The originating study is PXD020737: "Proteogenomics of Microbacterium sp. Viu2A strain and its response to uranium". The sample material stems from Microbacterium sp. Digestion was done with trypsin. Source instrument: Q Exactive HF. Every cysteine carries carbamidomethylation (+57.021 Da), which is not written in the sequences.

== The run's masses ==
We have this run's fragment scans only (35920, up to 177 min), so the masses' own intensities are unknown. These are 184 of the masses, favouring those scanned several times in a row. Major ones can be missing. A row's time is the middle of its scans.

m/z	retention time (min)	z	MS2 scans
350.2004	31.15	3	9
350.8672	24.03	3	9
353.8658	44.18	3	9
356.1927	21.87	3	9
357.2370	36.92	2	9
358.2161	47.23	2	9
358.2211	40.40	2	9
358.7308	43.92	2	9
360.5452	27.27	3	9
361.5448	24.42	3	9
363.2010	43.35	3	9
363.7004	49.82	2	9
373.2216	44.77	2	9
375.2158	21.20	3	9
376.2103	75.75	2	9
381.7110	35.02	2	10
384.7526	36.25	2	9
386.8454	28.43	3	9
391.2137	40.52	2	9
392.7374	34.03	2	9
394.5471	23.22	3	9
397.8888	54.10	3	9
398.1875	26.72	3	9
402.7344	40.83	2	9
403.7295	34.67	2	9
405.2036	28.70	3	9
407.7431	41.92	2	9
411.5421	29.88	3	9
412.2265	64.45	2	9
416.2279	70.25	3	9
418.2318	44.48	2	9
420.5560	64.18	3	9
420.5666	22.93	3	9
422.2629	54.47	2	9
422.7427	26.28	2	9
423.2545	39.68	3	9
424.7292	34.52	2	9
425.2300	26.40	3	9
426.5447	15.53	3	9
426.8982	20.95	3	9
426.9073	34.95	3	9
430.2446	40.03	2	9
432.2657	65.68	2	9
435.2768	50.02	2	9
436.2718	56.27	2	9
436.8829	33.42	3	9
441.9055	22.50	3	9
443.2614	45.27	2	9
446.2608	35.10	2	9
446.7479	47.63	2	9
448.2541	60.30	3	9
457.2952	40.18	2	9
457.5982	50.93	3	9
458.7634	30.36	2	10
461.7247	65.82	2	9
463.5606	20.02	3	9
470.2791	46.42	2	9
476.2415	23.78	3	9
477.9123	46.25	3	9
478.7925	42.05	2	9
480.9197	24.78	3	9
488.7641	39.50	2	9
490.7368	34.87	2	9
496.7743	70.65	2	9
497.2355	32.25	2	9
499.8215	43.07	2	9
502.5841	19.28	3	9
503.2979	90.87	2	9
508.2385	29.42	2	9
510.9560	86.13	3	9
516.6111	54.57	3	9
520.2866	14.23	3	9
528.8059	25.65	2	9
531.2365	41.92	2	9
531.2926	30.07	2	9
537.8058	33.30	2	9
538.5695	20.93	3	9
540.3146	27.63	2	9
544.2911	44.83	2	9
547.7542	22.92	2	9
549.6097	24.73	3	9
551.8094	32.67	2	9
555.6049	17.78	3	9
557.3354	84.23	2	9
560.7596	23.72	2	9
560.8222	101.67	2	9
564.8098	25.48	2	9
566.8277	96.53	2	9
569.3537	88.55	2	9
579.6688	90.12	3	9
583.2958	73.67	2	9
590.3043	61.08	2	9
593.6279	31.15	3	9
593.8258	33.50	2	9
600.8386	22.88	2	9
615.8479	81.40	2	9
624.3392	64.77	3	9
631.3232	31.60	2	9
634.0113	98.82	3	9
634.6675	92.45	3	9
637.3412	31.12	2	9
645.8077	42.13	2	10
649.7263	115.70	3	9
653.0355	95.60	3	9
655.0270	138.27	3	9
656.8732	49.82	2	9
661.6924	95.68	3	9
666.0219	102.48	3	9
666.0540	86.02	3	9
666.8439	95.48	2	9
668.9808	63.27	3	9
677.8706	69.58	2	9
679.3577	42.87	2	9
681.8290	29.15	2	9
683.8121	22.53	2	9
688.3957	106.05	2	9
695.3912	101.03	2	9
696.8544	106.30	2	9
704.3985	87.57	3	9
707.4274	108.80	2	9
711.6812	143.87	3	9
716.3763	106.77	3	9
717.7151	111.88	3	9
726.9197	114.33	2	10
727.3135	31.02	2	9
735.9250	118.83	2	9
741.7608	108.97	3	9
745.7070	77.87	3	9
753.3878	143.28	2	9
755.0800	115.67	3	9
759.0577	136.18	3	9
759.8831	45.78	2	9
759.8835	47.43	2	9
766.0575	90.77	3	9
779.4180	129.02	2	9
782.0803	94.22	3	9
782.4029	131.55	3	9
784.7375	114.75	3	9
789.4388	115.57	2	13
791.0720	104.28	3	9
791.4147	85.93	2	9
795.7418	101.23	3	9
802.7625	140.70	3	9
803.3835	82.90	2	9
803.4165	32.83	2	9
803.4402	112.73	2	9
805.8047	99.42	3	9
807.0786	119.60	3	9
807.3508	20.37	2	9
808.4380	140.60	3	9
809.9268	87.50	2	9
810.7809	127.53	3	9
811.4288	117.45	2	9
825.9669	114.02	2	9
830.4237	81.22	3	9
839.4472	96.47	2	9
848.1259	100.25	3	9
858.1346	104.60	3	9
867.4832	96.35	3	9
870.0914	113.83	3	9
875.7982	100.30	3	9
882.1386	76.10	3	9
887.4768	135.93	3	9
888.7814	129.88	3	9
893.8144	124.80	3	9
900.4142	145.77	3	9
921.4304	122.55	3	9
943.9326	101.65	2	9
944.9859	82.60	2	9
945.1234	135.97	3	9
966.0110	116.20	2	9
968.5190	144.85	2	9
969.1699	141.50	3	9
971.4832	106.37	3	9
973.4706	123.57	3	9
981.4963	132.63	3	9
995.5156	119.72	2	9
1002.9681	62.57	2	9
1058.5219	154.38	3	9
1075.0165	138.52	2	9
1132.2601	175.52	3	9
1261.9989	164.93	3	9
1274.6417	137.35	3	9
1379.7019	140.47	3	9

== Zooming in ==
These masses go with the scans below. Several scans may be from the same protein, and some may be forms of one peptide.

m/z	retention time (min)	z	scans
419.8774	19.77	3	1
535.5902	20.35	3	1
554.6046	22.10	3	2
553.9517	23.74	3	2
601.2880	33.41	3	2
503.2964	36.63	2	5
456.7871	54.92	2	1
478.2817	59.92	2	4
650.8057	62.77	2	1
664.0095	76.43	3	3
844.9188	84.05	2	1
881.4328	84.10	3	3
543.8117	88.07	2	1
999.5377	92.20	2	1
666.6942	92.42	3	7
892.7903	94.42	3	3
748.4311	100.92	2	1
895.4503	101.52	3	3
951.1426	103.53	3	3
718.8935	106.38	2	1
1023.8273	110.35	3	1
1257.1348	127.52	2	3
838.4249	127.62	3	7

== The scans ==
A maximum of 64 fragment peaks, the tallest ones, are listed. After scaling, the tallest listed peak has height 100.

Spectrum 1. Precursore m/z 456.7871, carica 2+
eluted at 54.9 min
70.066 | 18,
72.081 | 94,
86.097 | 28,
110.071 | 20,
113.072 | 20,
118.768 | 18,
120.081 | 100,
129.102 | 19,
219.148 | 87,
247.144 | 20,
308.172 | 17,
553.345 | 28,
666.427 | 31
Peak labels:
mz,ion
553.345,y5
666.427,y6
247.144,b2
129.102,y1-H2O
219.148,a2
308.172,int GLH
72.081,imm. V
86.097,imm. L/I
110.071,imm. H
120.081,imm. F
Best hit: VFLGLHVK 0.90

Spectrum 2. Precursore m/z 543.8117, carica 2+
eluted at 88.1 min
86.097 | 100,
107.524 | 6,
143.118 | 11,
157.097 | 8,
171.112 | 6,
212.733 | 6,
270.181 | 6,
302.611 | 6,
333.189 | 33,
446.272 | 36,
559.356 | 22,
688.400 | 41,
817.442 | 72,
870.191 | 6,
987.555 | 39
Peak labels:
mz,ion
333.189,y3
446.272,y4
559.356,y5
688.400,y6
817.442,y7
987.555,y9
157.097,b2
270.181,b3
143.118,int GI-CO
171.112,int GI
86.097,imm. L/I
Best hit: VGIEELLGTR 0.99

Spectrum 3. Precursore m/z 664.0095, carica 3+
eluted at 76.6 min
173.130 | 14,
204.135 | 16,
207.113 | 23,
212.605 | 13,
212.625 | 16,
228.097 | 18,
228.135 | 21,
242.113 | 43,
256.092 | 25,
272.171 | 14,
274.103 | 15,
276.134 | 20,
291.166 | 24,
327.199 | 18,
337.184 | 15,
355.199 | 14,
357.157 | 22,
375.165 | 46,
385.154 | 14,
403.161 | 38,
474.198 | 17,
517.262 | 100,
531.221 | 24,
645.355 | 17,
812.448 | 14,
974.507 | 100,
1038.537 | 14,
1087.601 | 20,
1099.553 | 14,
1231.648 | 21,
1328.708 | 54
Peak labels:
mz,ion
204.135,y2
291.166,y3
517.262,y5
645.355,y6
974.507,y9
1087.601,y10
1231.648,y12
1328.708,y13
274.103,b3
256.092,b3-H2O
403.161,b4-H2O
474.198,b5-H2O
531.221,b6-H2O
242.113,int PGS
276.134,int FAG
337.184,int KPE-H2O
355.199,int KPE
Best hit: EGSFAGLPGSISEIKPESGK 0.90

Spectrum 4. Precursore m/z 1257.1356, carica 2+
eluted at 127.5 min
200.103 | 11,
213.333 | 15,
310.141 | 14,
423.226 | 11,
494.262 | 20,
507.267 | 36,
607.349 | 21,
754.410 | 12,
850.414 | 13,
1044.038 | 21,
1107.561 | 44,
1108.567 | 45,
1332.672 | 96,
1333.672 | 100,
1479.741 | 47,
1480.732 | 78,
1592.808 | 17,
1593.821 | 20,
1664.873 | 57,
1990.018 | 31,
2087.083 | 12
Peak labels:
mz,ion
507.267,y4
1107.561,y10
1332.672,y12
1479.741,y13
200.103,b2
850.414,b9
310.141,int PPD
423.226,int PPDI
494.262,int PPDIA
607.349,int PPDIAI
1108.567,y10 iso1
1333.672,y12 iso1
1480.732,y13 iso1
Best hit: AQGGNPPDIAIFPQPGLFADFANR 0.90

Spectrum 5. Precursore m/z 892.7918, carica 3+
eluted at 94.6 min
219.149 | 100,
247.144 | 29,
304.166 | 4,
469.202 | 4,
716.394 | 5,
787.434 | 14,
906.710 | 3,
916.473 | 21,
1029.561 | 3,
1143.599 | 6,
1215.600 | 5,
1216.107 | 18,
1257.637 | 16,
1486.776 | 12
Peak labels:
mz,ion
716.394,y6
787.434,y7
916.473,y8
1029.561,y9
1143.599,y10
1257.637,y11
1486.776,y13
1215.600,y23^2
247.144,b2
304.166,b3
219.149,a2
Best hit: FVGSGGNLEETVTKNNLEAAEEIVR 0.90

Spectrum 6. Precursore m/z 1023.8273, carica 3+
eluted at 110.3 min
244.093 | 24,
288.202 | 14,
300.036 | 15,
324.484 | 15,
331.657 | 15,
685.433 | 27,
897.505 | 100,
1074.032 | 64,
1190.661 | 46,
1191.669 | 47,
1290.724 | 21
Peak labels:
mz,ion
288.202,y2
685.433,y6
897.505,y8
1190.661,y11
244.093,b3
1191.669,y11 iso1
Best hit: DAGADYFLAPAANCDEVVGHVPDGLQVIR 0.60

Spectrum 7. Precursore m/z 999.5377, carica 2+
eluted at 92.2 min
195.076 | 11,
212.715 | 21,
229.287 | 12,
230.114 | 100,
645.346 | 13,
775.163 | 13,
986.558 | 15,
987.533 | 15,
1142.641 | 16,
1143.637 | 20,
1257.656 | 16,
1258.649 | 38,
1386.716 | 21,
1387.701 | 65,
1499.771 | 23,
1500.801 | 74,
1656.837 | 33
Peak labels:
mz,ion
645.346,y5
986.558,y8
1142.641,y10
1257.656,y11
1386.716,y12
1499.771,y13
230.114,b2
1143.637,y10 iso1
Best hit: TQIGVLEDGVLVEHYVAR 0.90

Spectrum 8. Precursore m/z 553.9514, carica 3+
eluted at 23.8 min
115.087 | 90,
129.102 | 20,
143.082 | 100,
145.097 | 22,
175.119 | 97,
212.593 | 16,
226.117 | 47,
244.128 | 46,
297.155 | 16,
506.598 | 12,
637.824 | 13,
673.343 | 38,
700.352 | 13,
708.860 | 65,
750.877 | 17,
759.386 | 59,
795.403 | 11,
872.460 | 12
Peak labels:
mz,ion
175.119,y1
637.824,y10^2
673.343,y11^2
708.860,y12^2
759.386,y13^2
143.082,b2
244.128,b3
700.352,y12-NH3^2
750.877,y13-NH3^2
226.117,b3-H2O
297.155,b4-H2O
115.087,a2
Best hit: AATAAESEREALRER 0.90

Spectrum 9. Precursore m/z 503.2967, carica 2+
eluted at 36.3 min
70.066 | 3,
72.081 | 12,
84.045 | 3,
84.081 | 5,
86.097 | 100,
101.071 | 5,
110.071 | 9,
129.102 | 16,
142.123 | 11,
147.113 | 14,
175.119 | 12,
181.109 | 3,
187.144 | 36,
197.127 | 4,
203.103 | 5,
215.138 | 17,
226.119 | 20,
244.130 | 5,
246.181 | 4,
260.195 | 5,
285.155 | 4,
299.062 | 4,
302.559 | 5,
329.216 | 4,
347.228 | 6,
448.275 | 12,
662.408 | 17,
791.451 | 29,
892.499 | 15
Peak labels:
mz,ion
147.113,y1
246.181,y2
347.228,y3
448.275,y4
662.408,y6
791.451,y7
892.499,y8
215.138,b2
129.102,y1-H2O
329.216,y3-H2O
197.127,b2-H2O
187.144,a2
203.103,int TT
72.081,imm. V
84.045,imm. E-H2O
84.081,imm. K-NH3
86.097,imm. L/I
Best hit: ITETITTVK 0.99

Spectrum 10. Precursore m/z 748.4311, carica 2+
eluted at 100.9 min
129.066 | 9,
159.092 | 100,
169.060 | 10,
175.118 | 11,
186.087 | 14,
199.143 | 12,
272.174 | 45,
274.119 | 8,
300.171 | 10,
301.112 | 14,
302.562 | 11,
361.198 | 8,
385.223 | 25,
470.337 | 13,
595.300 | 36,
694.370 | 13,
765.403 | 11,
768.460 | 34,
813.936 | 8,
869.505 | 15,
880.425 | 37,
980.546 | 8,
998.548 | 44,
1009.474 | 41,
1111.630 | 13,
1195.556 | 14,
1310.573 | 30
Peak labels:
mz,ion
470.337,y4
768.460,y7
869.505,y8
998.548,y9
1111.630,y10
199.143,b2
385.223,b3
980.546,y9-H2O
272.174,int WL-CO
300.171,int WL
159.092,imm. W
Best hit: VVWLETPSNPLLK 0.99
Likely also present: GQDWEDAVAYWR (2+), giving y1 175.118, b2 186.087, b3 301.112, y2 361.198, y4 595.300, y6 765.403, y7 880.425, y8 1009.474, y9 1195.556, y10 1310.573

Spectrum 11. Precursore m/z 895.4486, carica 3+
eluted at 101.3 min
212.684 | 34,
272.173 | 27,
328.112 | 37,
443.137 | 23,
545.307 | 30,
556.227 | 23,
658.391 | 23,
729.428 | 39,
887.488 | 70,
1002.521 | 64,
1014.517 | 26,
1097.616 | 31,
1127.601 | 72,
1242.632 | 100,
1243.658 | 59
Peak labels:
mz,ion
545.307,y5
658.391,y6
729.428,y7
887.488,y9
1002.521,y10
1014.517,b10
1127.601,b11
1242.632,b12
1097.616,y11-H2O
328.112,int DPD
443.137,int DPDD
556.227,int PDDLD
Best hit: TAADVDRITAIDPDDLDGTAIAEAVR 0.90

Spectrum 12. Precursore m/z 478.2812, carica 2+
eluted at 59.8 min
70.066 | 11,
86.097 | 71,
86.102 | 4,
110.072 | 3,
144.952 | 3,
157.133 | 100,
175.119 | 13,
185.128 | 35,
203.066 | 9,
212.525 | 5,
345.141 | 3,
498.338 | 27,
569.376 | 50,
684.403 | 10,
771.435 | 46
Peak labels:
mz,ion
175.119,y1
498.338,y4
569.376,y5
684.403,y6
771.435,y7
185.128,b2
157.133,a2
203.066,int SD
70.066,imm. P
86.097,imm. L/I
Best hit: ALSDAPLLR 0.99

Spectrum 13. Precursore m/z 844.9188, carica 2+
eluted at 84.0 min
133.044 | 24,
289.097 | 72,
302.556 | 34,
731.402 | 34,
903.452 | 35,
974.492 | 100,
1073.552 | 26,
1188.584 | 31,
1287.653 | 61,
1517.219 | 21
Peak labels:
mz,ion
731.402,y7
903.452,y9
974.492,y10
1073.552,y11
1188.584,y12
1287.653,y13
289.097,b3
133.044,imm. C(cam)
Best hit: AGCIVDVAGDGLSAVER 0.90

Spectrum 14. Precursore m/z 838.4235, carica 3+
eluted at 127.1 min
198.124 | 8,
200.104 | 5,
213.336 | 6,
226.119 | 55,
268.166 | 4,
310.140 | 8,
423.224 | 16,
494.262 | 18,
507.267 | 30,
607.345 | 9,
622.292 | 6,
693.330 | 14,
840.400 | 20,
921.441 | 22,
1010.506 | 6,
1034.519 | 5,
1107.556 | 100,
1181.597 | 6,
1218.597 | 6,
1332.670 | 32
The same neutral mass as scan 4, at another charge and at about the same time. The peaks in common include scan 4's b2, y4, y10 and y12.
Peak labels:
mz,ion
507.267,y4
693.330,y6
840.400,y7
1010.506,y9
1107.556,y10
1332.670,y12
200.104,b2
622.292,b7
921.441,b10
1034.519,b11
1181.597,b12
1218.597,y11-NH3
198.124,int PQ-CO
226.119,int PQ
268.166,int PGL
310.140,int PPD
423.224,int PPDI
494.262,int PPDIA
607.345,int PPDIAI
Best hit: AQGGNPPDIAIFPQPGLFADFANR 0.90

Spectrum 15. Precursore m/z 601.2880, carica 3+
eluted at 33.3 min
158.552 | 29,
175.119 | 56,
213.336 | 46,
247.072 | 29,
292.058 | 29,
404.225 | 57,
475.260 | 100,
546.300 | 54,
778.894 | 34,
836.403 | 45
Peak labels:
mz,ion
175.119,y1
404.225,y4
475.260,y5
546.300,y6
247.072,b2
Best hit: MDQDEPRGEVVAAGATR 0.90

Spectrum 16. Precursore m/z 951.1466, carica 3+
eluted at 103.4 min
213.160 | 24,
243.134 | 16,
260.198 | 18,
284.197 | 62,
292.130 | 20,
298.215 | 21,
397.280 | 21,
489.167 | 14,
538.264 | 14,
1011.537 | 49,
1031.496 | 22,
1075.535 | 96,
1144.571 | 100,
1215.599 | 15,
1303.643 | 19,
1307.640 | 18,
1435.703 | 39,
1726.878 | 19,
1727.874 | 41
Peak labels:
mz,ion
260.198,y2
1075.535,y9
538.264,y9^2
1303.643,y11
1031.496,b9
1144.571,b10
1307.640,b11
1435.703,b12
1011.537,y9-CH4SO
243.134,int LE
292.130,int YQ
489.167,int PM(+15.99)ED
Best hit: KSTLEVEDEIYQIEVPM(+15.99)EDVVEIK 0.90

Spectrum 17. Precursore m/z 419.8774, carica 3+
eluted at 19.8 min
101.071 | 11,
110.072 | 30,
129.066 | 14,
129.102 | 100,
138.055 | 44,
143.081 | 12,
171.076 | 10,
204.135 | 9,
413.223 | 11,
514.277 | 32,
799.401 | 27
Peak labels:
mz,ion
413.223,y3
514.277,y4
799.401,y7
129.066,b2
101.071,a2
143.081,int AA
110.072,imm. H
Best hit: GATSAAGDITHTR 0.90

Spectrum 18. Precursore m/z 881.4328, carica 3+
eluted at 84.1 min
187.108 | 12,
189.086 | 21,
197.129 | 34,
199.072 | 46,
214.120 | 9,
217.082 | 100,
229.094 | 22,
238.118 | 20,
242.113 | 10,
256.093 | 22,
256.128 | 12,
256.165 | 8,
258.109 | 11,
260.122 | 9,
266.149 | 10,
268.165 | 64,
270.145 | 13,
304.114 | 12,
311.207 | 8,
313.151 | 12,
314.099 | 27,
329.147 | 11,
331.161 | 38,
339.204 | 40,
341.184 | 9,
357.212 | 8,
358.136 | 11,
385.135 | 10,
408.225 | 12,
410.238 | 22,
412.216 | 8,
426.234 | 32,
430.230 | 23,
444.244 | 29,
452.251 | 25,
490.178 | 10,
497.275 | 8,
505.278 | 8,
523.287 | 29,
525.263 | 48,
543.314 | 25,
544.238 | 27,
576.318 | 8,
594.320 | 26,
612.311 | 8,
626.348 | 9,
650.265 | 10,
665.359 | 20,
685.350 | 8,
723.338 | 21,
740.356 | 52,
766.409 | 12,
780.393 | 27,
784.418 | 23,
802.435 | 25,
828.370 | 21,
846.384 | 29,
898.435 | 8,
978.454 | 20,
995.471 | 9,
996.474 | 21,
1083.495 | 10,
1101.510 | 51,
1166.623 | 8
Peak labels:
mz,ion
650.265,y7
846.384,y9
1101.510,y12
187.108,b2
430.230,b5
543.314,b6
802.435,b9
217.082,y2-H2O
304.114,y3-H2O
490.178,y5-H2O
828.370,y9-H2O
1083.495,y12-H2O
270.145,b3-H2O
341.184,b4-H2O
412.216,b5-H2O
626.348,b7-H2O
784.418,b9-H2O
214.120,int AAA
238.118,int GTP-H2O
242.113,int STA-H2O
256.128,int GTP
256.165,int AAL
258.109,int AAD
260.122,int STA
268.165,int APV
329.147,int AAAD
331.161,int STAA
339.204,int APVA
357.212,int TAAL
358.136,int NNE
410.238,int PVAAA
452.251,int PSAPV
497.275,int PVSVN
523.287,int PSAPVA
Best hit: VSTAALTGTPVSVNNEPSAPVAAADSES 0.90

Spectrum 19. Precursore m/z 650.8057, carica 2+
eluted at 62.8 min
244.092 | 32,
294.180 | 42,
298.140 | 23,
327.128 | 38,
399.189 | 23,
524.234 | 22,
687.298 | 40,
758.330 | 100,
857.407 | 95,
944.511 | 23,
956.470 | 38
Peak labels:
mz,ion
294.180,y2
524.234,y4
687.298,y5
758.330,y6
857.407,y7
956.470,y8
244.092,b3
327.128,b4-H2O
Best hit: AGDTVVAYDDFK 0.99

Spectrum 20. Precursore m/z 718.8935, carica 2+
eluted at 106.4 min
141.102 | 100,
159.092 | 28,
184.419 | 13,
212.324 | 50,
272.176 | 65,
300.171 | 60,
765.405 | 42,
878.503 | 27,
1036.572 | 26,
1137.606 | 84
Peak labels:
mz,ion
765.405,y7
878.503,y8
1036.572,y10
1137.606,y11
300.171,b2
272.176,a2
159.092,imm. W
Best hit: IWTSALATADFLK 0.90

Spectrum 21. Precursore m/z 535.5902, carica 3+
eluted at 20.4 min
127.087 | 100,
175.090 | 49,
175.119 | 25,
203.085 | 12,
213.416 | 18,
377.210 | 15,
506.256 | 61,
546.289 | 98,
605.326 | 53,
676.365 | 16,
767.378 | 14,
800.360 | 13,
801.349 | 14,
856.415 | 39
Peak labels:
mz,ion
175.119,y1
377.210,y3
506.256,y4
605.326,y5
676.365,y6
800.360,b7
Best hit: EAREEANEAVETTR 0.90

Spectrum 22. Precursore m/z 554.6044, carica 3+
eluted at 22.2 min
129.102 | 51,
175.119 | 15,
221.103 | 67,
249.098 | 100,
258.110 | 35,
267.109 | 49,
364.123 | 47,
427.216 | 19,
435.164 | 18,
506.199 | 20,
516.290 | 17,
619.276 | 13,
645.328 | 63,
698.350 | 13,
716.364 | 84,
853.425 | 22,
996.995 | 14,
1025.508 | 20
Peak labels:
mz,ion
175.119,y1
516.290,y4
645.328,y5
716.364,y6
853.425,y7
427.216,y7^2
1025.508,y9
698.350,y13^2
267.109,b2
249.098,b2-H2O
364.123,b3-H2O
435.164,b4-H2O
506.199,b5-H2O
619.276,b6-H2O
258.110,int EQ
Best hit: EHDAALATHAEQVNR 0.99

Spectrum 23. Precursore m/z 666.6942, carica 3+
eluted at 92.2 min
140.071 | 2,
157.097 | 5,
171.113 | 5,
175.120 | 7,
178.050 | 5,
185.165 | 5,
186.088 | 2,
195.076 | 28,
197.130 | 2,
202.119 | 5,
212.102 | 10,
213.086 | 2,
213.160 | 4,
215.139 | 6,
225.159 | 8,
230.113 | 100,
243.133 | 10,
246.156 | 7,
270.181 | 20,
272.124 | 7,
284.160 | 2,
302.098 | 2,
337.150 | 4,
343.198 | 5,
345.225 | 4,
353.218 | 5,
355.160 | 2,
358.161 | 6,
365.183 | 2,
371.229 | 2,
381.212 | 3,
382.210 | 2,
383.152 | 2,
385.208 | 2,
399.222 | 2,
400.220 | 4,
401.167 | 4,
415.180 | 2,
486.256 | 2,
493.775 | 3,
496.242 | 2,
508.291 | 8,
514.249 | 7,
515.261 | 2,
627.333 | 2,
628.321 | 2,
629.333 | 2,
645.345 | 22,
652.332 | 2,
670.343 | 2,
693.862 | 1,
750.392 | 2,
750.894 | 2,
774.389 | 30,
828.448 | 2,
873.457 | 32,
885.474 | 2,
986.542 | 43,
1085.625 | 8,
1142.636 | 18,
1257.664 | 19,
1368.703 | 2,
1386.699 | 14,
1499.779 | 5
The same neutral mass as scan 7, in a different charge state and at about the same time. Shared peaks include scan 7's b2, y5, y8, y10, y11, y12 and y13.
Peak labels:
mz,ion
175.120,y1
246.156,y2
345.225,y3
508.291,y4
645.345,y5
774.389,y6
873.457,y7
986.542,y8
493.775,y8^2
1085.625,y9
1142.636,y10
1257.664,y11
629.333,y11^2
1386.699,y12
693.862,y12^2
1499.779,y13
750.392,y13^2
828.448,y15^2
230.113,b2
343.198,b3
400.220,b4
628.321,y5-NH3
1368.703,y12-H2O
212.102,b2-H2O
213.086,b2-NH3
382.210,b4-H2O
202.119,a2
157.097,int GV
171.113,int IG
185.165,int VL-CO
213.160,int VL
215.139,int LE-CO
243.133,int LE
270.181,int IGV
272.124,int DGV
302.098,int EDG
358.161,int LED
385.208,int DGVL
399.222,int GVLE
401.167,int EDGV
415.180,int LEDG
750.894,y13^2 iso1
Best hit: TQIGVLEDGVLVEHYVAR 0.99

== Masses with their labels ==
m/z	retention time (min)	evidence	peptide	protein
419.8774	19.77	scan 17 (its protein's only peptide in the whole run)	GATSAAGDITHTR	ROK family transcriptional regulator (A0ACD4B1Y2) (rests on one peptide)
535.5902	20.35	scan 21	EAREEANEAVETTR	smc
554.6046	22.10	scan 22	EHDAALATHAEQVNR	smc
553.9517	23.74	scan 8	AATAAESEREALRER	smc
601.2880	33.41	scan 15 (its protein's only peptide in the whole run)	MDQDEPRGEVVAAGATR	secE (rests on one peptide)
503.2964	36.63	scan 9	ITETITTVK	HAD-IIA family hydrolase (A0AAJ5VAK9)
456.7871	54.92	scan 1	VFLGLHVK	era
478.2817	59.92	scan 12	ALSDAPLLR	hemE
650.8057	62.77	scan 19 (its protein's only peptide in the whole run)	AGDTVVAYDDFK	Sulfurtransferase (A0AAJ5VB09) (rests on one peptide)
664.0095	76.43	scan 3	EGSFAGLPGSISEIKPESGK	nusG
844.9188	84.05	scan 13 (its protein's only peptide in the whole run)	AGCIVDVAGDGLSAVER	Response regulator (A0AAJ6APU4) (rests on one peptide)
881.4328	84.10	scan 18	VSTAALTGTPVSVNNEPSAPVAAADSES	Ribonuclease E (A0AAD3X5V5)
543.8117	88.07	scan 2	VGIEELLGTR	era
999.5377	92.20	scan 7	TQIGVLEDGVLVEHYVAR	Ribonuclease E (A0AAD3X5V5)
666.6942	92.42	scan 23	TQIGVLEDGVLVEHYVAR	Ribonuclease E (A0AAD3X5V5)
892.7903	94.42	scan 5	FVGSGGNLEETVTKNNLEAAEEIVR	Ribonuclease E (A0AAD3X5V5)
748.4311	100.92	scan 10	VVWLETPSNPLLK	Cystathionine gamma-synthase (A0AAD3X3A2)
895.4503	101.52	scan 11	TAADVDRITAIDPDDLDGTAIAEAVR	hemE
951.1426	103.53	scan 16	KSTLEVEDEIYQIEVPM(+15.99)EDVVEIK	nusG
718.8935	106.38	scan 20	IWTSALATADFLK	HAD-IIA family hydrolase (A0AAJ5VAK9)
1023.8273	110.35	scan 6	DAGADYFLAPAANCDEVVGHVPDGLQVIR (uncertain)	endopeptidase La (A0AAD3X6D0), if the peptide is right
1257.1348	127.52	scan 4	AQGGNPPDIAIFPQPGLFADFANR	Extracellular solute-binding protein (A0AAJ5V9D1)
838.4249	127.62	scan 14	AQGGNPPDIAIFPQPGLFADFANR	Extracellular solute-binding protein (A0AAJ5V9D1)

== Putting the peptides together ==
- Scans 1 and 2: 2 peptides of GTPase Era (era, A0AAD4A0A9, Microbacterium maritypicum). These scans cover residues 270-287 of its 304 residues.
- Scans 3 and 16: 2 peptides of Transcription termination/antitermination protein NusG (nusG, A0AAJ5SHC6, Microbacterium maritypicum). These scans cover residues 179-202 and 303-322 of its 347 residues.
- Scans 5, 7, 18 and 23: 3 peptides of Ribonuclease E (F6W70_09845, A0AAD3X5V5, Microbacterium maritypicum). These scans cover residues 298-315, 587-611 and 837-864 of its 864 residues.
- Scans 8, 21 and 22: 3 peptides of Chromosome segregation protein SMC (smc, A0ACD4B1L5, Microbacterium maritypicum). These scans cover residues 455-469, 675-688 and 700-714 of its 1182 residues.
- Scans 9 and 20: 2 peptides of HAD-IIA family hydrolase (PWF71_15635, A0AAJ5VAK9, Microbacterium maritypicum). These scans cover residues 72-84 and 259-267 of its 270 residues.
- Scans 11 and 12: 2 peptides of Uroporphyrinogen decarboxylase (hemE, A0ACD4B4V2, Microbacterium maritypicum). These scans cover residues 2-10 and 103-128 of its 340 residues.